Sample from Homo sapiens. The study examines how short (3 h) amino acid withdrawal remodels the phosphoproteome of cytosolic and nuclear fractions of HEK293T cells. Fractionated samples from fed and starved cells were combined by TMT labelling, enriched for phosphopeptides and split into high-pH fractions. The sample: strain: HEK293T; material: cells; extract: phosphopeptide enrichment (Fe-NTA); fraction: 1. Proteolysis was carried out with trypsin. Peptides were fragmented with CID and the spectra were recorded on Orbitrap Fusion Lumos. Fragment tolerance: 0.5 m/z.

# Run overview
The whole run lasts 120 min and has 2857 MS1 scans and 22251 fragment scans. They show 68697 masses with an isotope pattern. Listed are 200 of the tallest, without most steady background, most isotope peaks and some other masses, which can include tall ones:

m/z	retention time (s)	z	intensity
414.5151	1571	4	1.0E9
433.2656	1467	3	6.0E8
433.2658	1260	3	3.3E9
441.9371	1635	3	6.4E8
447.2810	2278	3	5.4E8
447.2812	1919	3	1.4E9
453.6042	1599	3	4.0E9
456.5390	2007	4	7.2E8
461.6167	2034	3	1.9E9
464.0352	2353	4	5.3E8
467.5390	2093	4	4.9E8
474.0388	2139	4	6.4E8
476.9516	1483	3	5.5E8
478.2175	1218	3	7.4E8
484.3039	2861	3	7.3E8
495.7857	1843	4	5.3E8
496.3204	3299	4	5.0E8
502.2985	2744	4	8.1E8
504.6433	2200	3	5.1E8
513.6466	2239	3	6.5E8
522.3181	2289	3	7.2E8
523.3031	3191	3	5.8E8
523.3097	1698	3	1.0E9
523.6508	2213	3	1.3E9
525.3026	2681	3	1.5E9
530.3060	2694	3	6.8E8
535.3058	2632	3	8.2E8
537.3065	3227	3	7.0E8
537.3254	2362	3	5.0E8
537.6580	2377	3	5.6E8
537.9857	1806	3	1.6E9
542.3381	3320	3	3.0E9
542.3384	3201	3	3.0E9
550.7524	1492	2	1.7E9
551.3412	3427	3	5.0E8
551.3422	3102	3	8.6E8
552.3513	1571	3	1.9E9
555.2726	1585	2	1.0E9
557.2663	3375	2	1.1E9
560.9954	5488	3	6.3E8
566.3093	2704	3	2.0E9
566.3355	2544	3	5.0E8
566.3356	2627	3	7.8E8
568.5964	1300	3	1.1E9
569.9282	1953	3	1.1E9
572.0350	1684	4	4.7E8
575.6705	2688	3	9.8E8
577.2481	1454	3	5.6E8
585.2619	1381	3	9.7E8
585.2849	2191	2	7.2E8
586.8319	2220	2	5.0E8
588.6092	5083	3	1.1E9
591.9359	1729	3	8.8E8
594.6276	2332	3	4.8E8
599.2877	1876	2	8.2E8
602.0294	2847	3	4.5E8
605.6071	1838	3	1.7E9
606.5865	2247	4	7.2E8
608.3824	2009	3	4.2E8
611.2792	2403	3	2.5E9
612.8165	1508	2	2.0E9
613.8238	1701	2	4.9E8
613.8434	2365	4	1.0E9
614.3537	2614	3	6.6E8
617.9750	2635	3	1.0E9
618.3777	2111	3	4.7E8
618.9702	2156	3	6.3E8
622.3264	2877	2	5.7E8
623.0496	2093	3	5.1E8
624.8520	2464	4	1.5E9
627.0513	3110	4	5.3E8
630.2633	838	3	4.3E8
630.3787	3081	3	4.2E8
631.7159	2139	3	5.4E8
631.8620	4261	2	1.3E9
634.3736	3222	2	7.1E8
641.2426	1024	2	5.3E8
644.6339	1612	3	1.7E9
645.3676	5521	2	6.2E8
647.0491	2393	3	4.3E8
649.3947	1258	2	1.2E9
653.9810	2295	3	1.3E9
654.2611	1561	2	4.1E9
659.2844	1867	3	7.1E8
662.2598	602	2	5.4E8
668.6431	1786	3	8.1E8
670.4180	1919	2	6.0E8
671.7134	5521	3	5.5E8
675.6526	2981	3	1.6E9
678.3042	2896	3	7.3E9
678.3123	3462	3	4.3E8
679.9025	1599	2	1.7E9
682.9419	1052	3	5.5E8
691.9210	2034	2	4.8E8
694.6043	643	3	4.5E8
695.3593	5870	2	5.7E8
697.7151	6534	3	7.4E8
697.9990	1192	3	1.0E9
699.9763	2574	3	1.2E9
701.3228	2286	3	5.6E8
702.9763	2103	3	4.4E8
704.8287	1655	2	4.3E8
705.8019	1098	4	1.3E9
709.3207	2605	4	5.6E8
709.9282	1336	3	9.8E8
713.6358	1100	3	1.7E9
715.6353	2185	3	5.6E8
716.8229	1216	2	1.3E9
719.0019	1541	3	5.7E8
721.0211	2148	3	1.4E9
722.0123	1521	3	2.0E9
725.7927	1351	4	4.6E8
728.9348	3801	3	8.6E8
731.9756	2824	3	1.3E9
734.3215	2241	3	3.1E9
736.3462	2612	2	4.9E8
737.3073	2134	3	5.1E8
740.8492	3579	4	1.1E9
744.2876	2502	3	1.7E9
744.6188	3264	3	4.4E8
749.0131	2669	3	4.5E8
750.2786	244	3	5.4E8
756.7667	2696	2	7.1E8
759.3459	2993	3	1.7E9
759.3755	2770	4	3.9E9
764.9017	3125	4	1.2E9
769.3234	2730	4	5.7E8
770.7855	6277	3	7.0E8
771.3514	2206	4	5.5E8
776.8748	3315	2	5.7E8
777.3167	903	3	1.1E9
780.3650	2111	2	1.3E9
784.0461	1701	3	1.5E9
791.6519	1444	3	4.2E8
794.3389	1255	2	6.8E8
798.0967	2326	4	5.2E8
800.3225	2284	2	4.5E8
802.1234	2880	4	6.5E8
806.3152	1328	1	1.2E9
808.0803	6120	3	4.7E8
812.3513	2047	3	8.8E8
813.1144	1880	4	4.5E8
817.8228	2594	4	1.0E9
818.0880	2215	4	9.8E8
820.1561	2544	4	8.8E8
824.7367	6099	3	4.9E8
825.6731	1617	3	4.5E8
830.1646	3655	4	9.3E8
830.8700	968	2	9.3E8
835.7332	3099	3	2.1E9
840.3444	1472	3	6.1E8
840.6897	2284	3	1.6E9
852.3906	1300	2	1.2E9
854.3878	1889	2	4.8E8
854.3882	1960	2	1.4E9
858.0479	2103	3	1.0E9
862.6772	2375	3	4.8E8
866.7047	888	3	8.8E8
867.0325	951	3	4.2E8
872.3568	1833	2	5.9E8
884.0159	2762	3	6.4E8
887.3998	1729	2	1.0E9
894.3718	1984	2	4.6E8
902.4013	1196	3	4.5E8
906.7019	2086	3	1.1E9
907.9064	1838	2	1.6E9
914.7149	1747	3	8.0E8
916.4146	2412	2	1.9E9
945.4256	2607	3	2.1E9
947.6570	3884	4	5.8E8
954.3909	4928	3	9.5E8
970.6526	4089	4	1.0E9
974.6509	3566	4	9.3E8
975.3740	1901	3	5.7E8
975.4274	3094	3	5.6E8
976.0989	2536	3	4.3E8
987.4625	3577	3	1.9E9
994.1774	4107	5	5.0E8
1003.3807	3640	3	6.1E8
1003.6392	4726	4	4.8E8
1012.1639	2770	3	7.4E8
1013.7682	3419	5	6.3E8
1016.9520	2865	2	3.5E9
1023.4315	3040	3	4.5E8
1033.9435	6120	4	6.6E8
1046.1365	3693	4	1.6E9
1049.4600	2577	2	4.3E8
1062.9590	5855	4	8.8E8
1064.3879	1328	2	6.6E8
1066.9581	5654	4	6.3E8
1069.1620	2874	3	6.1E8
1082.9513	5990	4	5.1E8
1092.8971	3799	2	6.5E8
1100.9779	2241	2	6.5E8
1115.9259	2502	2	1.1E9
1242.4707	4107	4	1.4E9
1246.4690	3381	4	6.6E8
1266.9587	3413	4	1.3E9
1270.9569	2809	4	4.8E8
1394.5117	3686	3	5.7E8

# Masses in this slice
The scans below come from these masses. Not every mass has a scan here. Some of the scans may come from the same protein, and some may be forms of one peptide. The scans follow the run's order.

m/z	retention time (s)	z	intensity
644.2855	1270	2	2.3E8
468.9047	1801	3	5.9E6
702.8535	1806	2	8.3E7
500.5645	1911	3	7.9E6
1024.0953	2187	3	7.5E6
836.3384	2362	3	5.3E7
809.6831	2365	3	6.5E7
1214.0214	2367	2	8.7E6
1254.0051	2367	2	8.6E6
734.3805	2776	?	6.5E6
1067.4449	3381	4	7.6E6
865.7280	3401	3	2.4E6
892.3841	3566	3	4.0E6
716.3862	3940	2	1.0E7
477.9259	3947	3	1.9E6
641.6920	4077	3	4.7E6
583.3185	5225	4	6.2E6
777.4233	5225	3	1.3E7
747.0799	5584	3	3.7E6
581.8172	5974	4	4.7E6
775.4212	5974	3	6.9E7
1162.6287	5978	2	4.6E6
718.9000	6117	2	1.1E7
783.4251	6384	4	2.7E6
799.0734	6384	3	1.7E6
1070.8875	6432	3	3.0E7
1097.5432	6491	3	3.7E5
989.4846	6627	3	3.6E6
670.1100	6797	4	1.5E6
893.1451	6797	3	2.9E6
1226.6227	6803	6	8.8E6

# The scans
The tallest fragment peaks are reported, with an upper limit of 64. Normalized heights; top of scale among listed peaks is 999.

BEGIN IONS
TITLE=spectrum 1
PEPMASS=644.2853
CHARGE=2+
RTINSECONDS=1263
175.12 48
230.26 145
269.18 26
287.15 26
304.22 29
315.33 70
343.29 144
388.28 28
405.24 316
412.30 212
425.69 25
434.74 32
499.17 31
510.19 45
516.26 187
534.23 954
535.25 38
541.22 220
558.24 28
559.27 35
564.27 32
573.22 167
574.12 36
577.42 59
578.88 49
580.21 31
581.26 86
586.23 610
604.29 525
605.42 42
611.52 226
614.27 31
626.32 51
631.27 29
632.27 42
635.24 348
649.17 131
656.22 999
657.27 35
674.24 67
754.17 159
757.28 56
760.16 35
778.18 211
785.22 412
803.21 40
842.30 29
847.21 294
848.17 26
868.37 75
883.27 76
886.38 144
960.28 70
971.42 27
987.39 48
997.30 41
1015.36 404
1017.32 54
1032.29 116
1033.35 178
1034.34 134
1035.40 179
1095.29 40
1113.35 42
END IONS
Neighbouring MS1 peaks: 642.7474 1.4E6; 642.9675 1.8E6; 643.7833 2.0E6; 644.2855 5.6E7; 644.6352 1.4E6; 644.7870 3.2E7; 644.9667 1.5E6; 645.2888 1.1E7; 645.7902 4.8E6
Plausible peptides:
- [TMT6plex]-IS[Phospho]EDETER (confidence 0.99)
Identified fragments: 175.12 is y1; 287.15 is y2-NH3; 304.22 is y2; 315.33 is a1; 343.29 is b1; 388.28 is y3-NH3; 405.24 is y3; 412.30 is b2-H3PO4; 510.19 is b2; 516.26 is y4-H2O; 534.23 is y4; 535.25 is y4 isotope; 541.22 is b3-H3PO4; 631.27 is y5-H2O; 632.27 is y5-NH3; 635.24 is parent-H2O 2+; 649.17 is y5; 656.22 is b4-H3PO4; 657.27 is b4-H3PO4 isotope; 754.17 is b4; 760.16 is y6-H2O; 778.18 is y6; 785.22 is b5-H3PO4; 847.21 is y7-H3PO4; 848.17 is y7-H3PO4 isotope; 883.27 is b5; 886.38 is b6-H3PO4; 1015.36 is b7-H3PO4; 1095.29 is b7-H2O; 1113.35 is b7

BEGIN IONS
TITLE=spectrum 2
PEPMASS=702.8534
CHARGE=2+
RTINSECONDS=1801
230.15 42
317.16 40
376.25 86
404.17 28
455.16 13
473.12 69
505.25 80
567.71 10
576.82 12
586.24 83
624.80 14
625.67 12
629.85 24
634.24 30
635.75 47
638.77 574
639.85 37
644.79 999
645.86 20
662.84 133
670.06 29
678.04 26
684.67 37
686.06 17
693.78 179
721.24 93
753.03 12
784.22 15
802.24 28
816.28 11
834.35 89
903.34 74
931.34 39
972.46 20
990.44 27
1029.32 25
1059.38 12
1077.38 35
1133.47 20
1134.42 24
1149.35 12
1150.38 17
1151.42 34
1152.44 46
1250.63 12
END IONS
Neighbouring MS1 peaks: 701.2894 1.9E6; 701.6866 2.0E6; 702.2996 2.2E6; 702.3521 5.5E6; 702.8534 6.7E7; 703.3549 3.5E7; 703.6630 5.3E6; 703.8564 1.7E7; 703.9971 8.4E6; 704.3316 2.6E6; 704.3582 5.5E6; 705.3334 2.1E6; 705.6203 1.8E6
Plausible peptides:
- [TMT6plex]-SSS[Phospho]ISEEK[TMT6plex] (confidence 0.95)
Identified fragments: 317.16 is b1; 376.25 is y1; 404.17 is b2; 473.12 is b3-H3PO4; 505.25 is y2; 586.24 is b4-H3PO4; 634.24 is y3; 693.78 is parent-H2O 2+; 721.24 is y4; 802.24 is b6-H3PO4; 834.35 is y5; 903.34 is y6-H3PO4; 931.34 is b7-H3PO4; 990.44 is y7-H3PO4; 1029.32 is b7

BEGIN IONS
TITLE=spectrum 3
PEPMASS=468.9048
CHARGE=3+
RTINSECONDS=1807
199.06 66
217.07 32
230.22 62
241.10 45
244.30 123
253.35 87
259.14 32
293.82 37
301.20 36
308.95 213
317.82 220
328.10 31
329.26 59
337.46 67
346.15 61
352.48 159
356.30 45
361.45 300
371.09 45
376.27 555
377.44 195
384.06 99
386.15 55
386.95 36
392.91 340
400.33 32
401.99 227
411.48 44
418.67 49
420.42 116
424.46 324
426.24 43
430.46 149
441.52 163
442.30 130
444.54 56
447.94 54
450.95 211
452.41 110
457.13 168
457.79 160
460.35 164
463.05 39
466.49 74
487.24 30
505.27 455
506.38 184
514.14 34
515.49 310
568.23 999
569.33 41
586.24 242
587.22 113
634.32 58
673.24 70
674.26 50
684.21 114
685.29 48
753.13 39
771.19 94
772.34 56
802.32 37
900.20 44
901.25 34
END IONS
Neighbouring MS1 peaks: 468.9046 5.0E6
Plausible peptides:
- [TMT6plex]-SSS[Phospho]ISEEK[TMT6plex] (confidence 0.45)
- [TMT6plex]-SS[Phospho]SISEEK[TMT6plex] (confidence 0.30)
- [TMT6plex]-S[Phospho]SSISEEK[TMT6plex] (confidence 0.25)
Identified fragments for the leading candidate: 253.35 is y2 2+; 293.82 is b4-H3PO4 2+; 317.82 is y3 2+; 361.45 is y4 2+; 376.27 is y1; 377.44 is y1 isotope; 401.99 is b6-H3PO4 2+; 450.95 is b6 2+; 452.41 is y6-H3PO4 2+; 487.24 is y2-H2O; 505.27 is y2; 506.38 is y2 isotope; 515.49 is b7 2+; 586.24 is b4-H3PO4; 587.22 is b4-H3PO4 isotope; 634.32 is y3; 673.24 is b5-H3PO4; 684.21 is b4; 685.29 is b4 isotope; 771.19 is b5; 772.34 is b5 isotope; 802.32 is b6-H3PO4

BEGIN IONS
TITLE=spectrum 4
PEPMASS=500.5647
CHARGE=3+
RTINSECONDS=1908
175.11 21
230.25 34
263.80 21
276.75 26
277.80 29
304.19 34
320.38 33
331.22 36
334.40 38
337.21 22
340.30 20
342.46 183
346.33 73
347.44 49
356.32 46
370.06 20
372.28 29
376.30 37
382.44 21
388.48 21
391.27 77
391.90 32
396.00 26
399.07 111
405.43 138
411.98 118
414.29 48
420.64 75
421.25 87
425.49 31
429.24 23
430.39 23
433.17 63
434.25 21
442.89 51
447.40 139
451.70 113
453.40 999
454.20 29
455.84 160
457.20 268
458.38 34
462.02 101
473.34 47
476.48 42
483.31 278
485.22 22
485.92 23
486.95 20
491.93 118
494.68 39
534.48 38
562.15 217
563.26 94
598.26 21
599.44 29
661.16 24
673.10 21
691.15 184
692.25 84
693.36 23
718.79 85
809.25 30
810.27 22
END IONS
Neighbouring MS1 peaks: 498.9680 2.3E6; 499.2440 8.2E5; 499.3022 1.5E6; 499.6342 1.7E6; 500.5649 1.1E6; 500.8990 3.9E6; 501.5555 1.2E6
Plausible peptides:
- [TMT6plex]-TTS[Phospho]PLEEEER (confidence 0.60)
- [TMT6plex]-TT[Phospho]SPLEEEER (confidence 0.30)
- [TMT6plex]-T[Phospho]TSPLEEEER (confidence 0.05)
Identified fragments for the leading candidate: 175.11 is y1; 304.19 is y2; 331.22 is b1; 405.43 is b5 2+; 433.17 is y3; 434.25 is y3 isotope; 451.70 is y7 2+; 562.15 is y4; 563.26 is y4 isotope; 598.26 is b4-H3PO4; 691.15 is y5; 692.25 is y5 isotope; 809.25 is b5

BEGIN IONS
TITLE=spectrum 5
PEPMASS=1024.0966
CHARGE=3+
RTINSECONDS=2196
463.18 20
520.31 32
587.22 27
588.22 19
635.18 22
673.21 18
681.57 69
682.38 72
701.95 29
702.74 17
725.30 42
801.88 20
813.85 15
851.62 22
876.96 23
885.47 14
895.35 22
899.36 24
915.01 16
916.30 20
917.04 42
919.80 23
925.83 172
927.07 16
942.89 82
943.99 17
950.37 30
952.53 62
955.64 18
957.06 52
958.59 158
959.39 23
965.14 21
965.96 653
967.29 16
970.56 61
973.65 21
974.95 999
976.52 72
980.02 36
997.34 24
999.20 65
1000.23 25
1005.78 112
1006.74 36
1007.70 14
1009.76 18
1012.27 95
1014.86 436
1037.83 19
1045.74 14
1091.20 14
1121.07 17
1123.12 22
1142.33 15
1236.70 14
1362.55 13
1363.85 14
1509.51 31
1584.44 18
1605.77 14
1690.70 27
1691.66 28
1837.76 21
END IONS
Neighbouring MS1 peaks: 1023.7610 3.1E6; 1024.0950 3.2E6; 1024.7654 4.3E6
Plausible peptides: none found

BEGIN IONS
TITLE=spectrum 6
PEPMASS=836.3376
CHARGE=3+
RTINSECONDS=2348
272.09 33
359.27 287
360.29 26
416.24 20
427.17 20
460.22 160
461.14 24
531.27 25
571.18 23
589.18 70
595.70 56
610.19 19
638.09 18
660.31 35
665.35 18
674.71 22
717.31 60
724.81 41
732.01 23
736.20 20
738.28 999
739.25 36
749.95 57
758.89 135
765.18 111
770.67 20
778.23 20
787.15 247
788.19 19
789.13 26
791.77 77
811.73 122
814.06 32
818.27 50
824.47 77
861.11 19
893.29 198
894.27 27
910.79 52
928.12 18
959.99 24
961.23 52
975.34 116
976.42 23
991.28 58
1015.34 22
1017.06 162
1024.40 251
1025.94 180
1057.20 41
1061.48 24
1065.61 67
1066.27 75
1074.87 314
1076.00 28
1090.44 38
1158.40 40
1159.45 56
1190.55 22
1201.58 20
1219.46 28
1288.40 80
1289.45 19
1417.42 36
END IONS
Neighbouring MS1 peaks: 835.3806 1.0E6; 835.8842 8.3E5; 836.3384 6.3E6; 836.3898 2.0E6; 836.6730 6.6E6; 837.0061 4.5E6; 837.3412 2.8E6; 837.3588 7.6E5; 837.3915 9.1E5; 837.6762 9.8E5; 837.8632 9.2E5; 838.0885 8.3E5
Plausible peptides:
- [TMT6plex]-LS[Phospho]EGS[Phospho]QPAEEEEDQETPSR (confidence 0.99)
Identified fragments: 359.27 is y3 or y6 2+; 460.22 is y4; 461.14 is y4 isotope; 589.18 is y5; 595.70 is b9-H3PO4 2+; 660.31 is b10-H3PO4 2+; 674.71 is y11 2+; 717.31 is y6; 724.81 is b11-H3PO4 2+; 758.89 is y13 2+; 893.29 is b6-H3PO4; 894.27 is b6-H3PO4 isotope; 910.79 is b14-H3PO4 2+; 959.99 is b14 2+; 961.23 is y8; 975.34 is b15-H3PO4 2+; 991.28 is b6; 1015.34 is b15-H2O 2+; 1024.40 is b15 2+; 1025.94 is b16-H3PO4 2+; 1061.48 is b8-H3PO4; 1074.87 is b16 2+; 1090.44 is y9; 1159.45 is b8; 1190.55 is b9-H3PO4; 1219.46 is y10; 1288.40 is b9; 1289.45 is b9 isotope; 1417.42 is b10

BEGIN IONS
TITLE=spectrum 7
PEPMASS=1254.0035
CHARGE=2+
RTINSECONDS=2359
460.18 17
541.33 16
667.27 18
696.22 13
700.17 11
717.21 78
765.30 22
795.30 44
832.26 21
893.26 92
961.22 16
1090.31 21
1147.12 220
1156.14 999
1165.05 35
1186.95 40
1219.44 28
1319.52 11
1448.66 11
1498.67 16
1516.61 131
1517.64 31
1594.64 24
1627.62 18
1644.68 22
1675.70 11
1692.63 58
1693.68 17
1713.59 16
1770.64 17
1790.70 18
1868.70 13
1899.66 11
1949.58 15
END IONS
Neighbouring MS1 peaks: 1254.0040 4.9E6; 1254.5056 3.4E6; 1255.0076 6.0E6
Same neutral mass as scan 6, at another charge and at about the same time. Recurring here: scan 6's y4, y6, y9 and y10.
Plausible peptides:
- [TMT6plex]-LS[Phospho]EGS[Phospho]QPAEEEEDQETPSR (confidence 0.99)
Identified fragments: 460.18 is y4; 541.33 is b3-H3PO4; 696.22 is b4; 717.21 is y6; 765.30 is b5-H3PO4; 832.26 is y7; 893.26 is b6-H3PO4; 1090.31 is y9; 1219.44 is y10; 1319.52 is b10-H3PO4; 1448.66 is b11-H3PO4; 1516.61 is y13; 1517.64 is y13 isotope; 1644.68 is y14; 1692.63 is b13-H3PO4; 1693.68 is b13-H3PO4 isotope; 1713.59 is y15-H3PO4; 1770.64 is y16-H3PO4; 1899.66 is y17-H3PO4; 1949.58 is b15-H3PO4

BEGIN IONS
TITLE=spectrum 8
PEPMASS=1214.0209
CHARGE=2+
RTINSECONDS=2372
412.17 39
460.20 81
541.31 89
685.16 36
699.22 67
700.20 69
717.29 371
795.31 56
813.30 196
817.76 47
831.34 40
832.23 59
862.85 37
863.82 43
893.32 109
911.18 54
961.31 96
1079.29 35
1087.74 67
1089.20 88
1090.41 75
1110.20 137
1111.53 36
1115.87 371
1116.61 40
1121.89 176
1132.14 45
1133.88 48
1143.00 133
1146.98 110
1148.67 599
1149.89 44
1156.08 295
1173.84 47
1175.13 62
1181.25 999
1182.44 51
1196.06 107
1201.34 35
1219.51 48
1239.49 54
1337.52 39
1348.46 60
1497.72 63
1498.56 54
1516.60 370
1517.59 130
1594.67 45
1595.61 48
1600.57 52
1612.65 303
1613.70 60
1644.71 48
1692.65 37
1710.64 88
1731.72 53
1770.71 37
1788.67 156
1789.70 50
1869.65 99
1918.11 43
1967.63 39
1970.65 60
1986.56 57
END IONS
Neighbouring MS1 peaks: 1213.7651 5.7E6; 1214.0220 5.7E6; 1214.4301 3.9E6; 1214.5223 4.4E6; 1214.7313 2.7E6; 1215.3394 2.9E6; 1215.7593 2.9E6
Relative to scan 6, the neutral mass is about 79.96 Da lighter. Recurring here: scan 6's y4, y6, y8 and y10. Shifted by that mass: that scan's b10 to 1337.52.
Plausible peptides:
- [TMT6plex]-LS[Phospho]EGSQPAEEEEDQETPSR (confidence 0.98)
Identified fragments: 412.17 is b2-H3PO4; 460.20 is y4; 541.31 is b3-H3PO4; 699.22 is y6-H2O; 700.20 is y6-NH3; 717.29 is y6; 813.30 is b6-H3PO4; 832.23 is y7; 893.32 is b6-H2O; 961.31 is y8; 1219.51 is y10; 1239.49 is b10-H3PO4; 1337.52 is b10; 1348.46 is y11; 1497.72 is b12-H3PO4; 1516.60 is y13; 1517.59 is y13 isotope; 1595.61 is b12; 1612.65 is b13-H3PO4; 1613.70 is b13-H3PO4 isotope; 1644.71 is y14; 1692.65 is b13-H2O; 1710.64 is b13; 1731.72 is y15; 1770.71 is y16-H2O; 1788.67 is y16; 1789.70 is y16 isotope; 1869.65 is b15-H3PO4; 1967.63 is b15

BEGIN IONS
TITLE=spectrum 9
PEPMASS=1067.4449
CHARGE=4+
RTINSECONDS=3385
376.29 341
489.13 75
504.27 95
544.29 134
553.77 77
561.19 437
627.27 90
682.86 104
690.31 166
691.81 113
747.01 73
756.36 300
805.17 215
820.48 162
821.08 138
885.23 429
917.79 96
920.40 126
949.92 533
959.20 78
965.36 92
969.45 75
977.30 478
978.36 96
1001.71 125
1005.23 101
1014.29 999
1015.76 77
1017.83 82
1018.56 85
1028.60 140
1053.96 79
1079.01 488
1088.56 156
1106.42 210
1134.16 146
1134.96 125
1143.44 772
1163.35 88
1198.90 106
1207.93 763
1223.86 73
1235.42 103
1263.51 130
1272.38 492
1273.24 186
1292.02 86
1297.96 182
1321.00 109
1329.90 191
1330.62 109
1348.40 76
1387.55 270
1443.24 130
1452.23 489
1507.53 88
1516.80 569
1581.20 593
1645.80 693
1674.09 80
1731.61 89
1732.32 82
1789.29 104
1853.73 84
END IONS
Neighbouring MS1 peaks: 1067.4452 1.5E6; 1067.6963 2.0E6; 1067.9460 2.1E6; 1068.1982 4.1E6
Plausible peptides:
- [TMT6plex]-NLK[TMT6plex]T[Phospho]EEEEEEEEEEEEDDEEEEGDDEGQK[TMT6plex] (confidence 0.99)
Identified fragments: 376.29 is y1; 489.13 is y7 2+; 504.27 is y2; 544.29 is y3-NH3; 553.77 is y8 2+; 561.19 is y3; 627.27 is b6 2+; 682.86 is y10 2+ or b7-H2O 2+; 690.31 is y4; 691.81 is b7 2+; 756.36 is b8 2+; 805.17 is y5; 821.08 is b9 2+; 885.23 is b10 2+; 917.79 is y14-H2O 2+; 920.40 is y6; 949.92 is b11 2+; 959.20 is y7-H2O; 965.36 is b12-H3PO4 2+; 977.30 is y7; 978.36 is y7 isotope; 1014.29 is b12 2+; 1079.01 is b13 2+; 1106.42 is y8; 1143.44 is b14 2+; 1198.90 is b15-H2O 2+; 1207.93 is b15 2+; 1223.86 is b16-H3PO4 2+; 1235.42 is y9; 1263.51 is b16-H2O 2+; 1272.38 is b16 2+; 1321.00 is b17-H2O 2+; 1329.90 is b17 2+; 1387.55 is b18 2+; 1443.24 is y22 2+ or b19-H2O 2+; 1452.23 is b19 2+; 1507.53 is y23 2+ or b20-H2O 2+; 1516.80 is b20 2+; 1581.20 is b21 2+; 1645.80 is b22 2+; 1674.09 is b23 2+; 1731.61 is b24 2+; 1789.29 is b25 2+; 1853.73 is b26 2+

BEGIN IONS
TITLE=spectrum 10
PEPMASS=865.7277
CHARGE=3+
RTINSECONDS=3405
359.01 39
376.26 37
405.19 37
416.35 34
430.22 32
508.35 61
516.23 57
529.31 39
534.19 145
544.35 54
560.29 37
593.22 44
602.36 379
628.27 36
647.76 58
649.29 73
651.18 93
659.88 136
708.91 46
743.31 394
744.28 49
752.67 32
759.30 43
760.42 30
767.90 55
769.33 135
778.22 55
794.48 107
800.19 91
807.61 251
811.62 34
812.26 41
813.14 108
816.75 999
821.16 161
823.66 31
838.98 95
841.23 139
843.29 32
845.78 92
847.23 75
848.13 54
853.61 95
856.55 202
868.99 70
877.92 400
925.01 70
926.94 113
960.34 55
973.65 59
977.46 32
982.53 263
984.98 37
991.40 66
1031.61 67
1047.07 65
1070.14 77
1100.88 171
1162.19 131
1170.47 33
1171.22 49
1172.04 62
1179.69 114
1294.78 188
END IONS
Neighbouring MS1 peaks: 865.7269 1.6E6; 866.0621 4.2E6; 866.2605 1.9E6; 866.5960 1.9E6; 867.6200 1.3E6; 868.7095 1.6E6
Relative to scan 1, this peptide measures about 1307.61 Da heavier. The peaks in common include that scan's y3, y4, y5 and y6.
Plausible peptides:
- [TMT6plex]-EAVVDLHADDSRIS[Phospho]EDETER (confidence 0.80)
- [TMT6plex]-EAVVDLHADDS[Phospho]RISEDETER (confidence 0.20)
Identified fragments for the leading candidate: 405.19 is y3; 430.22 is b2; 516.23 is y4-H2O; 529.31 is b3; 534.19 is y4; 602.36 is y10-H3PO4 2+; 649.29 is y5; 659.88 is y11-H3PO4 2+; 708.91 is y11 2+; 743.31 is b5; 744.28 is b5 isotope; 769.33 is b12 2+; 778.22 is y6; 856.55 is b6; 877.92 is y15-H3PO4 2+; 925.01 is b15-H3PO4 2+; 926.94 is y15 2+; 960.34 is y8-H3PO4; 982.53 is b16-H3PO4 2+; 1031.61 is b16 2+; 1047.07 is b17-H3PO4 2+; 1070.14 is y19-H3PO4 2+; 1162.19 is b19-H3PO4 2+; 1179.69 is b9; 1294.78 is b10

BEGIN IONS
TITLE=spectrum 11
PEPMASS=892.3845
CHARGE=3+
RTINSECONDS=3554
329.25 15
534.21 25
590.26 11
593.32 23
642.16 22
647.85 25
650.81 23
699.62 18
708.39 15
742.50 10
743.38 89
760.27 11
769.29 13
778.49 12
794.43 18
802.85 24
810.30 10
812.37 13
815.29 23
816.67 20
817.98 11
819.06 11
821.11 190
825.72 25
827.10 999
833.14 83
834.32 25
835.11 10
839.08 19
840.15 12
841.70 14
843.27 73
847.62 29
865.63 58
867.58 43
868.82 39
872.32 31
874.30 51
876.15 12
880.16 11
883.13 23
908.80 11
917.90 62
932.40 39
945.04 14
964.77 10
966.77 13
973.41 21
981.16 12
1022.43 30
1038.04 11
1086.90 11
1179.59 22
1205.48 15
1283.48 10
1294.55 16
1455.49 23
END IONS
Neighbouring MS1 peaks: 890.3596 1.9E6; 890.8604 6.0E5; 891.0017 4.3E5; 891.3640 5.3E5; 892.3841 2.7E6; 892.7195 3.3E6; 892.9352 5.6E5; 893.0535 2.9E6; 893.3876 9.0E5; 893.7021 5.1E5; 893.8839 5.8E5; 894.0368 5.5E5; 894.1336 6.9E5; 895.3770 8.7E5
Plausible peptides:
- [TMT6plex]-EAVVDLHADDS[Phospho]RIS[Phospho]EDETER (confidence 0.90)
Identified fragments: 534.21 is y4; 642.16 is y10-H3PO4 2+; 647.85 is b10 2+; 650.81 is y16-H3PO4 3+; 743.38 is b5; 833.14 is y13-H2O 2+ or y13-NH3 2+; 917.90 is y15-H3PO4 2+; 1022.43 is b16-H3PO4 2+; 1179.59 is b9; 1283.48 is y10-H3PO4

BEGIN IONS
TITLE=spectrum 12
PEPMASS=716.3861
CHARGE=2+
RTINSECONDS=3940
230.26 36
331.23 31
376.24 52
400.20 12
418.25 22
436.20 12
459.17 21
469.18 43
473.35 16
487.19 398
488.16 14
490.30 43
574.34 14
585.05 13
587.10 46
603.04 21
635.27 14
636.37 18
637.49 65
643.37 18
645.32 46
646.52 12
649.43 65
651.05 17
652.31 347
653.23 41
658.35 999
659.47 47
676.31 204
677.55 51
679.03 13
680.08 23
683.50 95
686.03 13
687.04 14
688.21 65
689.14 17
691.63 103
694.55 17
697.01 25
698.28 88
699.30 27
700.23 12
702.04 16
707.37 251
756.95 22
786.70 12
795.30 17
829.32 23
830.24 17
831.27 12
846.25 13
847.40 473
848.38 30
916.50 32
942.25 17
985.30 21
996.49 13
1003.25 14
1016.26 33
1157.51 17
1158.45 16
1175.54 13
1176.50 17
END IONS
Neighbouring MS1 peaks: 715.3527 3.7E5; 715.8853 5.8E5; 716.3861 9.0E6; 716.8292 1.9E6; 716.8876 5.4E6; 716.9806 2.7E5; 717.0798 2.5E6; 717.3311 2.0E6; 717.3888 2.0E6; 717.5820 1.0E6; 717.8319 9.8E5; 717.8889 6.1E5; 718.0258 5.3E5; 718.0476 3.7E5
Plausible peptides:
- [TMT6plex]-TSS[Phospho]PLFNK[TMT6plex] (confidence 0.98)
Identified fragments: 331.23 is b1; 376.24 is y1; 418.25 is b2; 487.19 is b3-H3PO4; 488.16 is b3-H3PO4 isotope; 490.30 is y2; 637.49 is y3; 707.37 is parent-H2O 2+; 847.40 is y5; 848.38 is y5 isotope; 916.50 is y6-H3PO4

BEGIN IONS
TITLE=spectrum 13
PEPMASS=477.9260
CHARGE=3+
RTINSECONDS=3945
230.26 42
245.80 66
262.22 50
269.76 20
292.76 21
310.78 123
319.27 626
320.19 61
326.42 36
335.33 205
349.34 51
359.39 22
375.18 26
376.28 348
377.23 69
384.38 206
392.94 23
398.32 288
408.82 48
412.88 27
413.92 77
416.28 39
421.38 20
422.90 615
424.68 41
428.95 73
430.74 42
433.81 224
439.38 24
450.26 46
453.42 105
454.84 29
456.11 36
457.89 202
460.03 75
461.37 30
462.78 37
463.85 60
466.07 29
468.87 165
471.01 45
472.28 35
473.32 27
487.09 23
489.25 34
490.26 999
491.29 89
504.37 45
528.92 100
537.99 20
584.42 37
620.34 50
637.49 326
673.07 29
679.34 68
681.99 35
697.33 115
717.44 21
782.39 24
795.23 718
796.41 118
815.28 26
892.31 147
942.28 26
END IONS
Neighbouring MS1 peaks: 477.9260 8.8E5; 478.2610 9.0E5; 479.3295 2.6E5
Same neutral mass as scan 12, at another charge and at about the same time. Recurring here: that scan's y1, y2 and y3.
Plausible peptides:
- [TMT6plex]-TSS[Phospho]PLFNK[TMT6plex] (confidence 0.65)
- [TMT6plex]-TS[Phospho]SPLFNK[TMT6plex] (confidence 0.25)
- [TMT6plex]-T[Phospho]SSPLFNK[TMT6plex] (confidence 0.10)
Identified fragments for the leading candidate: 292.76 is b4-H3PO4 2+; 319.27 is y3 2+; 349.34 is b5-H3PO4 2+; 376.28 is y1; 377.23 is y1 isotope; 398.32 is b5 2+; 422.90 is b6-H3PO4 2+; 490.26 is y2; 491.29 is y2 isotope; 528.92 is b7 2+; 637.49 is y3; 697.33 is b5-H3PO4; 795.23 is b5; 796.41 is b5 isotope; 942.28 is b6

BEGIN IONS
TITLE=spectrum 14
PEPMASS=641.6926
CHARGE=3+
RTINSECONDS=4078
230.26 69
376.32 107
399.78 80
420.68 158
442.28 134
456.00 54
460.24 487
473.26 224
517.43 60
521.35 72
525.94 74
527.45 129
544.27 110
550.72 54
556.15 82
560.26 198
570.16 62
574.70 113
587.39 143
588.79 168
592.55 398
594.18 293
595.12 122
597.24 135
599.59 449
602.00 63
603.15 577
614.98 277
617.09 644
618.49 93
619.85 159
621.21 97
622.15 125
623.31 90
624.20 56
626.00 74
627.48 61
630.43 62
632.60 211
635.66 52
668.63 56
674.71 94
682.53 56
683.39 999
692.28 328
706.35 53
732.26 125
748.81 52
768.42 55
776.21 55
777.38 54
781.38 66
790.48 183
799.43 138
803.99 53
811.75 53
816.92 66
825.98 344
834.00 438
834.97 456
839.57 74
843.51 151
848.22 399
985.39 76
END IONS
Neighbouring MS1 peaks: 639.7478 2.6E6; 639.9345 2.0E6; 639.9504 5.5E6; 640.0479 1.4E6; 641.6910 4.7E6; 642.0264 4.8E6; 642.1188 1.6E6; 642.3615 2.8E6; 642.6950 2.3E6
Plausible peptides:
- [TMT6plex]-K[TMT6plex]PRPLS[Phospho]MDLTAR (confidence 0.95)
Identified fragments: 420.68 is b3 2+; 442.28 is y4-H2O; 460.24 is y4; 525.94 is b5 2+; 560.26 is b10 3+ or b6-H3PO4 2+; 587.39 is b1; 619.85 is y11-H3PO4 2+; 626.00 is b7-H3PO4 2+; 674.71 is b7 2+; 683.39 is b8-H3PO4 2+; 706.35 is y6; 732.26 is b8 2+; 790.48 is b10-H3PO4 2+; 825.98 is b11-H3PO4 2+; 839.57 is b10 2+; 985.39 is y9-H3PO4

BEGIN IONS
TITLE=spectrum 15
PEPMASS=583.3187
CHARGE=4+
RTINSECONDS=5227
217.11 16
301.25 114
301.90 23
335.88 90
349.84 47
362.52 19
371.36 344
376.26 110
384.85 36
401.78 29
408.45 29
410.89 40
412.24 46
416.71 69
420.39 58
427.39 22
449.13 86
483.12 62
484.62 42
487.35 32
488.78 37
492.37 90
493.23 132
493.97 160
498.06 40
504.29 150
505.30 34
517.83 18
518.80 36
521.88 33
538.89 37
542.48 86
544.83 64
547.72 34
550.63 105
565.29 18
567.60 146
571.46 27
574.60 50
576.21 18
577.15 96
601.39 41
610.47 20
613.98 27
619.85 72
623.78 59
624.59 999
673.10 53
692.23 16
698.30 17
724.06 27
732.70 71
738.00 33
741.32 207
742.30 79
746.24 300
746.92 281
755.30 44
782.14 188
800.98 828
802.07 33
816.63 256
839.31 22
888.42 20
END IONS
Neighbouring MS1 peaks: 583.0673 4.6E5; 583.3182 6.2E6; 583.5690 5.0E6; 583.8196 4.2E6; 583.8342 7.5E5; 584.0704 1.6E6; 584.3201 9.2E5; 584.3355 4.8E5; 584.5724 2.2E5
Plausible peptides:
- [TMT6plex]-K[TMT6plex]VEGNFNPFAS[Phospho]PQK[TMT6plex] (confidence 0.99)
Identified fragments: 301.25 is y3 2+; 335.88 is y4-H3PO4 2+; 371.36 is y5-H3PO4 2+; 376.26 is y1; 487.35 is y2-NH3; 493.97 is b5 2+ or y6 2+; 504.29 is y2; 505.30 is y2 isotope; 542.48 is y7 2+; 550.63 is y8-H3PO4 2+; 567.60 is b6 2+; 601.39 is y3; 624.59 is b7 2+; 741.32 is y5-H3PO4; 742.30 is y5-H3PO4 isotope; 746.24 is b9 2+; 782.14 is b10 2+; 816.63 is b11-H3PO4 2+; 839.31 is y5; 888.42 is y6-H3PO4

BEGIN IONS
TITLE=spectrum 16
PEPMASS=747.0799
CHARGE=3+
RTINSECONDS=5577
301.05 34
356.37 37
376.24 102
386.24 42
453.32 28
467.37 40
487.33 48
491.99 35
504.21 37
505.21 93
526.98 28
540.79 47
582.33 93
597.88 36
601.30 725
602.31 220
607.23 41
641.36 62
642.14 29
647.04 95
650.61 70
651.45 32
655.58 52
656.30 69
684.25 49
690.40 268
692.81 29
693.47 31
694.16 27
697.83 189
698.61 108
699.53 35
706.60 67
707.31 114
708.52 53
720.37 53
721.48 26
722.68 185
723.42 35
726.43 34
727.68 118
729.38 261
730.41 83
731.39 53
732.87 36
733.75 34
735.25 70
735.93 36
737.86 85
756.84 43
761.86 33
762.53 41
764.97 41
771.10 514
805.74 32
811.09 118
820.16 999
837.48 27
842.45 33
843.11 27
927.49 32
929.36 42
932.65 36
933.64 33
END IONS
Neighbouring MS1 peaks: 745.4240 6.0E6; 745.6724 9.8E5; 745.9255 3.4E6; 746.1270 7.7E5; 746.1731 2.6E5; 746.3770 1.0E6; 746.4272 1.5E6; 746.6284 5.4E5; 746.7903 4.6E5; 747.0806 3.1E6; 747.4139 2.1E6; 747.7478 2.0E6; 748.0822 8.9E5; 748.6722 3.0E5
Plausible peptides:
- [TMT6plex]-RPVSAIFT[Phospho]ESIQPQK[TMT6plex] (confidence 0.40)
- [TMT6plex]-RPVSAIFTES[Phospho]IQPQK[TMT6plex] (confidence 0.35)
- [TMT6plex]-RPVS[Phospho]AIFTESIQPQK[TMT6plex] (confidence 0.25)
Identified fragments for the leading candidate: 376.24 is y1; 386.24 is b1; 504.21 is y2; 582.33 is b3; 601.30 is y3; 602.31 is y3 isotope; 647.04 is b9-H2O 2+; 650.61 is b10-H3PO4 2+; 690.40 is b10-H2O 2+; 707.31 is b11-H3PO4 2+; 729.38 is y4; 730.41 is y4 isotope; 771.10 is b12-H3PO4 2+; 811.09 is b12-H2O 2+; 820.16 is b12 2+; 842.45 is y5

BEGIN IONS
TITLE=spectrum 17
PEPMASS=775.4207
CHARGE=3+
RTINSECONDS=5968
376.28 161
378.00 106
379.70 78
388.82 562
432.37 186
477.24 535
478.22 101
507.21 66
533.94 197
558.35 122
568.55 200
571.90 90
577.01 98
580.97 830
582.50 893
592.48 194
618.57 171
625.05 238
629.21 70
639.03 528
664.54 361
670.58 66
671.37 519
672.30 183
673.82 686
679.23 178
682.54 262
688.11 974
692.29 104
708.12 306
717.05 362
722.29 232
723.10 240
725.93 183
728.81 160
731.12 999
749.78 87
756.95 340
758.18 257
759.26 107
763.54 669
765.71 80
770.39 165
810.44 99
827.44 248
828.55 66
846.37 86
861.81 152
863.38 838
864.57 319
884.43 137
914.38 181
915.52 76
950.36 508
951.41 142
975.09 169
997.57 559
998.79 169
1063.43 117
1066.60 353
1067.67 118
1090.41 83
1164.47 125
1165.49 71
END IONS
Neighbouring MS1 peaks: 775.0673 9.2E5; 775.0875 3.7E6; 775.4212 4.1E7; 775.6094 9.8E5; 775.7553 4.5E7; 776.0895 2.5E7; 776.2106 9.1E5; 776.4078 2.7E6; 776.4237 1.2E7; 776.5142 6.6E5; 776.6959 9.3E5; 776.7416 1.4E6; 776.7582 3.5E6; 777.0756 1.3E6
Plausible peptides:
- [TMT6plex]-TVQLVGGLS[Phospho]PLSSPSDTK[TMT6plex] (confidence 0.99)
Identified fragments: 376.28 is y1; 388.82 is y5 2+; 432.37 is y6 2+; 477.24 is y2; 478.22 is y2 isotope; 533.94 is b9-H3PO4 2+; 558.35 is b3; 571.90 is y9-H2O 2+; 580.97 is y9 2+; 582.50 is b10-H3PO4 2+ or b9 2+; 639.03 is b11-H3PO4 2+; 664.54 is y10 2+; 671.37 is b4; 672.30 is b4 isotope; 679.23 is y4; 682.54 is b12-H3PO4 2+; 688.11 is b11 2+; 722.29 is b12-H2O 2+; 725.93 is b13-H3PO4 2+; 728.81 is y13-H3PO4 2+; 731.12 is b12 2+; 749.78 is y12 2+; 765.71 is b13-H2O 2+; 770.39 is b5; 810.44 is b6-NH3; 827.44 is b6 or y14 2+; 846.37 is y6-NH3; 863.38 is y6; 864.57 is y6 isotope; 884.43 is b7; 950.36 is y7; 951.41 is y7 isotope; 975.09 is b17 2+; 997.57 is b8 or y17 2+; 1063.43 is y8; 1066.60 is b9-H3PO4; 1067.67 is b9-H3PO4 isotope; 1164.47 is b9; 1165.49 is b9 isotope

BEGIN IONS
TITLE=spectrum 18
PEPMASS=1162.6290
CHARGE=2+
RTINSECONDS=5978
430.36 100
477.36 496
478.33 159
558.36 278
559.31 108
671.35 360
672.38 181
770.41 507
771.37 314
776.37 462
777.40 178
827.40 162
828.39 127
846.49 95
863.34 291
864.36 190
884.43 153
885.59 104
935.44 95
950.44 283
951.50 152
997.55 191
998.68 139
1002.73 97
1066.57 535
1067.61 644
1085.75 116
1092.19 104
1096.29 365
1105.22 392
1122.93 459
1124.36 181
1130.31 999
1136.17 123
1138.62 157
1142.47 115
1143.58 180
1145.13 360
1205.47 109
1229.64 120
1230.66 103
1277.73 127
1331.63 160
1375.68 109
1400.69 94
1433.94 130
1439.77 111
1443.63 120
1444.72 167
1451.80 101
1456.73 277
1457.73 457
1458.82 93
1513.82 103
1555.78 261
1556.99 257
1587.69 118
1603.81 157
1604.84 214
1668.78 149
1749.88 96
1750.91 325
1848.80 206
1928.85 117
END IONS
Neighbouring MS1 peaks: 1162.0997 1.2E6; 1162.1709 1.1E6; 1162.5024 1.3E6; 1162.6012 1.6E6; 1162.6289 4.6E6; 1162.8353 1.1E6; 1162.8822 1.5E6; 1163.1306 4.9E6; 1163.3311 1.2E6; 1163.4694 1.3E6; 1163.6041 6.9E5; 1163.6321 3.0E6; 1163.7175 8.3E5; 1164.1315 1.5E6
Same neutral mass as scan 17, at another charge and at about the same time. Recurring here: scan 17's b3, b4, b5, b7, y2, y6 and y7.
Plausible peptides:
- [TMT6plex]-TVQLVGGLS[Phospho]PLSSPSDTK[TMT6plex] (confidence 0.95)
Identified fragments: 430.36 is b2; 477.36 is y2; 478.33 is y2 isotope; 558.36 is b3; 559.31 is b3 isotope; 671.35 is b4; 672.38 is b4 isotope; 770.41 is b5; 771.37 is b5 isotope; 776.37 is y5; 777.40 is y5 isotope; 827.40 is b6 or y14 2+; 863.34 is y6; 864.36 is y6 isotope; 884.43 is b7; 885.59 is b7 isotope; 950.44 is y7; 951.50 is y7 isotope; 997.55 is b8; 998.68 is b8 isotope; 1066.57 is b9-H3PO4; 1143.58 is y9-NH3; 1229.64 is y10-H3PO4; 1230.66 is y10-H3PO4 isotope; 1443.63 is b12-H2O; 1444.72 is b12-NH3; 1456.73 is y13-H3PO4; 1555.78 is y14-H3PO4; 1668.78 is y15-H3PO4; 1749.88 is b16-H3PO4

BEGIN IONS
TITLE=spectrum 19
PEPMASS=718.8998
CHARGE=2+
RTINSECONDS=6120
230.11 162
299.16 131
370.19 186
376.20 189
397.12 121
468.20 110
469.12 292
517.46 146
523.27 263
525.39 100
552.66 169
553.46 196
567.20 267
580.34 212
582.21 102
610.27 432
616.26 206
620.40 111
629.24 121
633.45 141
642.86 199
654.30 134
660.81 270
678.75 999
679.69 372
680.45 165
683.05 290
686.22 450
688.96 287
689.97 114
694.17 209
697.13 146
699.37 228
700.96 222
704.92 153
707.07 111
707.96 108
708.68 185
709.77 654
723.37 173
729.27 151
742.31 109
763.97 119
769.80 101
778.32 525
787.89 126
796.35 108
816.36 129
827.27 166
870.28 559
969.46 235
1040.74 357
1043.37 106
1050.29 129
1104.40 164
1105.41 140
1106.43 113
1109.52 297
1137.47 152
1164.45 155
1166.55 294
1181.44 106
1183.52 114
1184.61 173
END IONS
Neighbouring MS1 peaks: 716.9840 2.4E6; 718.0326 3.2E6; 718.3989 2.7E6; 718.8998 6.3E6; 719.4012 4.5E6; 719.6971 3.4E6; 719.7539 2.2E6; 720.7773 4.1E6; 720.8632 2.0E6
Plausible peptides:
- [TMT6plex]-S[Phospho]AVFLSFK[TMT6plex] (confidence 0.99)
Identified fragments: 370.19 is b2-H3PO4; 376.20 is y1; 397.12 is b1; 468.20 is b2; 523.27 is y2; 567.20 is b3; 610.27 is y3; 616.26 is b4-H3PO4; 709.77 is parent-H2O 2+; 723.37 is y4; 816.36 is b6-H3PO4; 827.27 is b5; 870.28 is y5; 969.46 is y6; 1040.74 is y7; 1043.37 is b7-H2O

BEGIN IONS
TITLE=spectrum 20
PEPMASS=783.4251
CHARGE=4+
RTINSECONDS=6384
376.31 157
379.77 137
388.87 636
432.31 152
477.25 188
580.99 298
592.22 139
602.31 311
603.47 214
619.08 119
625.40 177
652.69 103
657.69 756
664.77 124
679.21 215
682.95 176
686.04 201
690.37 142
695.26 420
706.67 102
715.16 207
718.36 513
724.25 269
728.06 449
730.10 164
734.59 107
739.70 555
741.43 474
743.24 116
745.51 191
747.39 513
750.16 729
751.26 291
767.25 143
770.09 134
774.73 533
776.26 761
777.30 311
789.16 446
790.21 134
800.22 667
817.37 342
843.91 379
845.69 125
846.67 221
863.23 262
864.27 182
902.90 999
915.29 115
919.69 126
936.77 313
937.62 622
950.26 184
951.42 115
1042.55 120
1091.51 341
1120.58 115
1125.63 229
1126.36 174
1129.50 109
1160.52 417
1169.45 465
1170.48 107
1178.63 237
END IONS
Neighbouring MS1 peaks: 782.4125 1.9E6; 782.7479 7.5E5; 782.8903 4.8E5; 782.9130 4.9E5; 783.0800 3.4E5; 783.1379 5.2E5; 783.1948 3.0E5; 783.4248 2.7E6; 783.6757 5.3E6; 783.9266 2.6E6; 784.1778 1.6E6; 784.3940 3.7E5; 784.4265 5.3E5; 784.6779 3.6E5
Against scan 17, this peptide measures about 806.43 Da heavier. Recurring here: that scan's y1, y2, y4, y5 2+, y6 2+ and y9 2+. Shifted by that mass, divided by the ion's charge: scan 17's b11 2+ to 1091.51 (b18 2+ here).
Plausible peptides:
- [TMT6plex]-ELLVSQHTVQLVGGLS[Phospho]PLSSPSDTK[TMT6plex] (confidence 0.95)
Identified fragments: 376.31 is y1; 388.87 is y5 2+; 432.31 is y6 2+; 477.25 is y2; 580.99 is y9 2+; 592.22 is y3; 619.08 is b9 2+; 679.21 is y4; 682.95 is b10 2+; 739.70 is b11 2+; 776.26 is y5; 777.30 is y5 isotope; 789.16 is b12 2+; 817.37 is b13 2+; 902.90 is b15 2+; 1091.51 is b18 2+; 1120.58 is b8-NH3; 1125.63 is b19-H2O 2+; 1160.52 is y9; 1178.63 is b20 2+

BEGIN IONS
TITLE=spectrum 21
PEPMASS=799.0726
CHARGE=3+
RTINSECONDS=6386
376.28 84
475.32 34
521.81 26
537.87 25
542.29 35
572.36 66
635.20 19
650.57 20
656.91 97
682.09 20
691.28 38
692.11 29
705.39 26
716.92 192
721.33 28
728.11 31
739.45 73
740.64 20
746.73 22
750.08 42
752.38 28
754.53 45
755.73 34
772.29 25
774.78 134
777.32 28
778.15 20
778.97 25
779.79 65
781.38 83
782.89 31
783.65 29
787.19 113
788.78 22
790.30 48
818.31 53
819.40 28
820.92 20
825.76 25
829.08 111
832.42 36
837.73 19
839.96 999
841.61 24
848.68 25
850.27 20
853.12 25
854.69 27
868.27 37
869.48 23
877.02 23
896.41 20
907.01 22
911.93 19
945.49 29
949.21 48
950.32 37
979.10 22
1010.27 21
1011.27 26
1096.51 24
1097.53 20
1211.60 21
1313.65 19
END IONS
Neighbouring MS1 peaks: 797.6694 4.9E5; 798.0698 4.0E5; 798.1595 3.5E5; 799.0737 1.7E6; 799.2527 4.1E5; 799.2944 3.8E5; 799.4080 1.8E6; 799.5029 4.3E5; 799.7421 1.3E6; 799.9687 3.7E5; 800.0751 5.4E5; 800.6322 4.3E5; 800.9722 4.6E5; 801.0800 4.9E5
Plausible peptides:
- [TMT6plex]-QALYLMFDTSQES[Phospho]PVK[TMT6plex] (confidence 0.90)
Identified fragments: 376.28 is y1; 475.32 is y2; 572.36 is y3; 656.91 is b9 2+; 705.39 is b4; 721.33 is y4-H2O; 739.45 is y4; 740.64 is y4 isotope; 818.31 is b5; 819.40 is b5 isotope; 829.08 is b12 2+; 868.27 is y5; 1096.51 is b7; 1097.53 is b7 isotope; 1211.60 is b8

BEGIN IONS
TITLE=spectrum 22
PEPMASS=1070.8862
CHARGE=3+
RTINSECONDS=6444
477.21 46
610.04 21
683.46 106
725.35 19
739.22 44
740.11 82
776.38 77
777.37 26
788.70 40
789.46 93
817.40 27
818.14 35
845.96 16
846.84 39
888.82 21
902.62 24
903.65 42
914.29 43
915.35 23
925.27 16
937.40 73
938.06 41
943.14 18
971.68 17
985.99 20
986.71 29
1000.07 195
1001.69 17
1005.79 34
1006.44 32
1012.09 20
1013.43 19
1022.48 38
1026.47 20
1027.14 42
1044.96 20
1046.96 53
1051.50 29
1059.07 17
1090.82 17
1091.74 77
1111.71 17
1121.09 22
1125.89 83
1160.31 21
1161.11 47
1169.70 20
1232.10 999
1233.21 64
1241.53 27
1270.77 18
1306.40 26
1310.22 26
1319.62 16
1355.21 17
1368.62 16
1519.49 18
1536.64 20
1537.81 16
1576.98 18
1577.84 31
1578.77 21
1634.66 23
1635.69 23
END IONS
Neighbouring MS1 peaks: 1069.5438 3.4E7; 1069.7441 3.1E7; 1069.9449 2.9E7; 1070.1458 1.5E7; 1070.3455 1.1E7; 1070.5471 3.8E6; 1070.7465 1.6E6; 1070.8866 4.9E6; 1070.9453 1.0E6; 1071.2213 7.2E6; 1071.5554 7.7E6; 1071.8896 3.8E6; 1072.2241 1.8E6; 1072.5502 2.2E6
Relative to scan 20, this peptide measures about 79.97 Da heavier. The peaks in common include that scan's b13 2+, b15 2+, y2 and y5.
Plausible peptides:
- [TMT6plex]-ELLVSQHTVQLVGGLS[Phospho]PLSS[Phospho]PSDTK[TMT6plex] (confidence 0.80)
Identified fragments: 477.21 is y2; 776.38 is y5; 777.37 is y5 isotope; 789.46 is y12 2+ or b12 2+; 817.40 is b13 2+; 902.62 is b15 2+; 1125.89 is b19-H2O 2+; 1310.22 is b22 2+; 1536.64 is y13-H3PO4; 1537.81 is y13-H3PO4 isotope; 1576.98 is b12; 1577.84 is y12; 1578.77 is y12 isotope; 1634.66 is y13

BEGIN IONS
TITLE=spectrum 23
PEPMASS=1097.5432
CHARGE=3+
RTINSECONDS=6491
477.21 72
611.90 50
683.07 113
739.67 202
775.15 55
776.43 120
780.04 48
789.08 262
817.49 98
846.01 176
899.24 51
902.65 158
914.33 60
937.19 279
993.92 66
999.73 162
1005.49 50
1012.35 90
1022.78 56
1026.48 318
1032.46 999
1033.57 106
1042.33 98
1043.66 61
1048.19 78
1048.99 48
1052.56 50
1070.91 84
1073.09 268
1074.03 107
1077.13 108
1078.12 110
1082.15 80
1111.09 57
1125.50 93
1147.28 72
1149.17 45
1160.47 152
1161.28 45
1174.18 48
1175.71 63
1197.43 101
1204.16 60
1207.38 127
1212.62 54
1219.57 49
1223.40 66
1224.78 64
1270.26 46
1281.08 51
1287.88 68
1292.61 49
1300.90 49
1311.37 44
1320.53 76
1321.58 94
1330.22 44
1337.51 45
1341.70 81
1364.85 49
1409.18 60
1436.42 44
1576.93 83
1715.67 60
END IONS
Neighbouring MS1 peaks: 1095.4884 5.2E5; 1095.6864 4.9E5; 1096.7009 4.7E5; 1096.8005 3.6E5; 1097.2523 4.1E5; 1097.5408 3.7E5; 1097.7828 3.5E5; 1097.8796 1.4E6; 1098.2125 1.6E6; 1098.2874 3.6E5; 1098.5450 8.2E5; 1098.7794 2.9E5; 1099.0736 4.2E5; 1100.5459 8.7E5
Relative to scan 20, this peptide measures about 159.94 Da heavier. The peaks in common include that scan's b10 2+, b11 2+, b12 2+, b13 2+, b15 2+, y2 and y5. Moved by the same mass: that scan's y9 to 1320.53.
Plausible peptides:
- [TMT6plex]-ELLVSQHTVQLVGGLS[Phospho]PLS[Phospho]S[Phospho]PSDTK[TMT6plex] (confidence 0.90)
- [TMT6plex]-ELLVSQHTVQLVGGLS[Phospho]PLSS[Phospho]PS[Phospho]DTK[TMT6plex] (confidence 0.05)
Identified fragments for the leading candidate: 477.21 is y2; 611.90 is y9-H3PO4 2+; 683.07 is b10 2+; 739.67 is b11 2+; 776.43 is y5; 789.08 is b12 2+; 817.49 is b13 2+; 846.01 is b14 2+; 902.65 is b15 2+; 937.19 is b16-H3PO4 2+; 1012.35 is y7-H3PO4; 1026.48 is b17-NH3 2+; 1042.33 is b18-H3PO4 2+; 1082.15 is b18-H2O 2+; 1125.50 is y8-H3PO4; 1223.40 is y8; 1320.53 is y9; 1364.85 is b10; 1409.18 is b24-H3PO4 2+; 1576.93 is b12; 1715.67 is y14-H3PO4

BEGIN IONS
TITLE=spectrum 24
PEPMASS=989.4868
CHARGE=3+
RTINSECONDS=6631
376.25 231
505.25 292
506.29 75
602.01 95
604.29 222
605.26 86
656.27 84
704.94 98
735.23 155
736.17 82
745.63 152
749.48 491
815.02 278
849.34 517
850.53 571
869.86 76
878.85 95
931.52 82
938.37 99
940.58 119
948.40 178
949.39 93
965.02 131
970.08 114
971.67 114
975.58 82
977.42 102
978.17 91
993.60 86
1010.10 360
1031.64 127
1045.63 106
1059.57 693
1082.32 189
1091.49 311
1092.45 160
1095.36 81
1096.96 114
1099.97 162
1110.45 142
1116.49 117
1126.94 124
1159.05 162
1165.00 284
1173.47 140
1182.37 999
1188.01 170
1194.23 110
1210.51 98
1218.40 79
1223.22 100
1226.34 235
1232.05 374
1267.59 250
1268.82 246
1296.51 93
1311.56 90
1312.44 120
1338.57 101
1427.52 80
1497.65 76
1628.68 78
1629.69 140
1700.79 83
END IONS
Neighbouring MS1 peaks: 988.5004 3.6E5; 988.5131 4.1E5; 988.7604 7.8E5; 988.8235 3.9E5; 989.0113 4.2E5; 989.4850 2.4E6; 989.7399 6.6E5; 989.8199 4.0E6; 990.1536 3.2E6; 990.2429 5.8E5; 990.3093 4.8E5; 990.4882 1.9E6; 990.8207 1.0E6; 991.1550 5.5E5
Plausible peptides:
- [TMT6plex]-IMQSSSEVGYDAMAGDFVNMVEK[TMT6plex] (confidence 0.99)
Identified fragments: 376.25 is y1; 505.25 is y2; 506.29 is y2 isotope; 604.29 is y3; 605.26 is y3 isotope; 656.27 is b10 2+; 704.94 is b11-H2O 2+; 735.23 is y11 2+ or y4; 749.48 is b12 2+; 815.02 is b13 2+; 849.34 is y5; 850.53 is b14 2+; 869.86 is b15-H2O 2+; 878.85 is b15 2+; 931.52 is y6-NH3; 938.37 is y15 2+; 948.40 is y6; 949.39 is y6 isotope; 1010.10 is b17 2+; 1059.57 is b18 2+; 1091.49 is b8; 1092.45 is b8 isotope; 1116.49 is b19 2+; 1182.37 is b20 2+; 1210.51 is y8; 1232.05 is b21 2+; 1267.59 is y9; 1296.51 is b22 2+; 1311.56 is b10; 1312.44 is y22 2+; 1338.57 is y10; 1497.65 is b12; 1628.68 is b13

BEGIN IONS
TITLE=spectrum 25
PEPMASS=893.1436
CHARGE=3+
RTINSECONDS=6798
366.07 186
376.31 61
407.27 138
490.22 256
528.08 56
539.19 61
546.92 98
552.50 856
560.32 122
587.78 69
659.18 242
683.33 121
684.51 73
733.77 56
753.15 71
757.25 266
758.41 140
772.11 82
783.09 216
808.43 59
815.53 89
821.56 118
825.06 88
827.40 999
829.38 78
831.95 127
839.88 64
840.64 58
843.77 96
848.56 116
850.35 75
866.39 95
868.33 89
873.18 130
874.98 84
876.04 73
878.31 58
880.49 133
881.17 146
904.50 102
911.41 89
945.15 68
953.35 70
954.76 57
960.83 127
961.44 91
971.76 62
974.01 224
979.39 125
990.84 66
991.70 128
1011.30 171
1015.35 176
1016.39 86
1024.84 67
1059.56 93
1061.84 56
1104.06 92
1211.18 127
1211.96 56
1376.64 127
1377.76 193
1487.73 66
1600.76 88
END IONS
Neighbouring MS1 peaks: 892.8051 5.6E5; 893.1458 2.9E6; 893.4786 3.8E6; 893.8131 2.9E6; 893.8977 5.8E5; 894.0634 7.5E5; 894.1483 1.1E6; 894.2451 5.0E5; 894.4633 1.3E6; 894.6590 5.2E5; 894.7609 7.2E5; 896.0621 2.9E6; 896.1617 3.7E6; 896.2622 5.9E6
Plausible peptides:
- [TMT6plex]-NLSDIGWPVFEIPS[Phospho]PRPSK[TMT6plex] (confidence 0.98)
Identified fragments: 376.31 is y1; 407.27 is y5 2+; 539.19 is y7 2+; 546.92 is y8-H3PO4 2+; 560.32 is y3; 659.18 is b4; 733.77 is y10 2+; 772.11 is b5; 783.09 is y12-H3PO4 2+ or y11 2+; 829.38 is b6; 831.95 is y12 2+; 904.50 is y14-H3PO4 2+; 953.35 is y14 2+; 960.83 is y15-H3PO4 2+; 979.39 is y7-H3PO4; 1015.35 is b7; 1016.39 is b7 isotope; 1061.84 is y17-H3PO4 2+; 1487.73 is b11; 1600.76 is b12

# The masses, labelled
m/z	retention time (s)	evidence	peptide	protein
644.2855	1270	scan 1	[TMT6plex]-IS[Phospho]EDETER	ACIN1
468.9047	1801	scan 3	[TMT6plex]-SSS[Phospho]ISEEK[TMT6plex] (site uncertain)	ACIN1
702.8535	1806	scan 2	[TMT6plex]-SSS[Phospho]ISEEK[TMT6plex]	ACIN1
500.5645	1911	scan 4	[TMT6plex]-TTS[Phospho]PLEEEER (site uncertain)	ACIN1
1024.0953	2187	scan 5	unlabelled	-
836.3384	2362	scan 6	[TMT6plex]-LS[Phospho]EGS[Phospho]QPAEEEEDQETPSR	ACIN1
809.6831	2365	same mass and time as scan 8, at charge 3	[TMT6plex]-LS[Phospho]EGSQPAEEEEDQETPSR	ACIN1
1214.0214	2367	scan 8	[TMT6plex]-LS[Phospho]EGSQPAEEEEDQETPSR	ACIN1
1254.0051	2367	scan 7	[TMT6plex]-LS[Phospho]EGS[Phospho]QPAEEEEDQETPSR	ACIN1
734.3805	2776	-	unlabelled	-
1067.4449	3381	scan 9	[TMT6plex]-NLK[TMT6plex]T[Phospho]EEEEEEEEEEEEDDEEEEGDDEGQK[TMT6plex]	ACIN1
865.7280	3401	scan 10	[TMT6plex]-EAVVDLHADDSRIS[Phospho]EDETER (site uncertain)	ACIN1
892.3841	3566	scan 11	[TMT6plex]-EAVVDLHADDS[Phospho]RIS[Phospho]EDETER	ACIN1
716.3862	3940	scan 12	[TMT6plex]-TSS[Phospho]PLFNK[TMT6plex]	KIAA1671
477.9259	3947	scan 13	[TMT6plex]-TSS[Phospho]PLFNK[TMT6plex] (site uncertain)	KIAA1671
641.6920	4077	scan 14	[TMT6plex]-K[TMT6plex]PRPLS[Phospho]MDLTAR	KIAA1671
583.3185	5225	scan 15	[TMT6plex]-K[TMT6plex]VEGNFNPFAS[Phospho]PQK[TMT6plex]	ILRUN
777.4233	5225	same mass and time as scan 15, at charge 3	[TMT6plex]-K[TMT6plex]VEGNFNPFAS[Phospho]PQK[TMT6plex]	ILRUN
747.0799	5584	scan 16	[TMT6plex]-RPVSAIFT[Phospho]ESIQPQK[TMT6plex] (site uncertain)	KIAA1671
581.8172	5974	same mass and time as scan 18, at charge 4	[TMT6plex]-TVQLVGGLS[Phospho]PLSSPSDTK[TMT6plex]	ACIN1
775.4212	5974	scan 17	[TMT6plex]-TVQLVGGLS[Phospho]PLSSPSDTK[TMT6plex]	ACIN1
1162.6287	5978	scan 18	[TMT6plex]-TVQLVGGLS[Phospho]PLSSPSDTK[TMT6plex]	ACIN1
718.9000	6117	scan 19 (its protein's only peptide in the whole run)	[TMT6plex]-S[Phospho]AVFLSFK[TMT6plex]	L3MBTL3 (rests on one peptide)
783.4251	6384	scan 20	[TMT6plex]-ELLVSQHTVQLVGGLS[Phospho]PLSSPSDTK[TMT6plex]	ACIN1
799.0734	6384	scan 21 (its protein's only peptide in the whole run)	[TMT6plex]-QALYLMFDTSQES[Phospho]PVK[TMT6plex]	TACC2 (rests on one peptide)
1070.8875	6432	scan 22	[TMT6plex]-ELLVSQHTVQLVGGLS[Phospho]PLSS[Phospho]PSDTK[TMT6plex] (uncertain)	ACIN1, if the peptide is right
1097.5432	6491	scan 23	[TMT6plex]-ELLVSQHTVQLVGGLS[Phospho]PLS[Phospho]S[Phospho]PSDTK[TMT6plex] (site uncertain)	ACIN1
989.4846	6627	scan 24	[TMT6plex]-IMQSSSEVGYDAMAGDFVNMVEK[TMT6plex]	HSPD1
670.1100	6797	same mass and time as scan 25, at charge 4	[TMT6plex]-NLSDIGWPVFEIPS[Phospho]PRPSK[TMT6plex]	MAP3K4
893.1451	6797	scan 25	[TMT6plex]-NLSDIGWPVFEIPS[Phospho]PRPSK[TMT6plex]	MAP3K4
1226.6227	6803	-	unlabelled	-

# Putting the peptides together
- Scans 1, 2, 3, 4, 6, 7, 8, 9, 10, 11, 17, 18, 20 and 23: 8 peptides of Apoptotic chromatin condensation inducer in the nucleus (ACIN1, Q9UKV3). These scans cover residues 206-213, 239-257, 266-294, 363-372, 463-487 and 885-904 of its 1341 residues. Scan 22 may belong here too.
- Scans 12, 13, 14 and 16: 3 peptides of Uncharacterized protein KIAA1671 (KIAA1671, Q9BY89). These scans cover residues 126-133, 241-255 and 279-290 of its 1806 residues.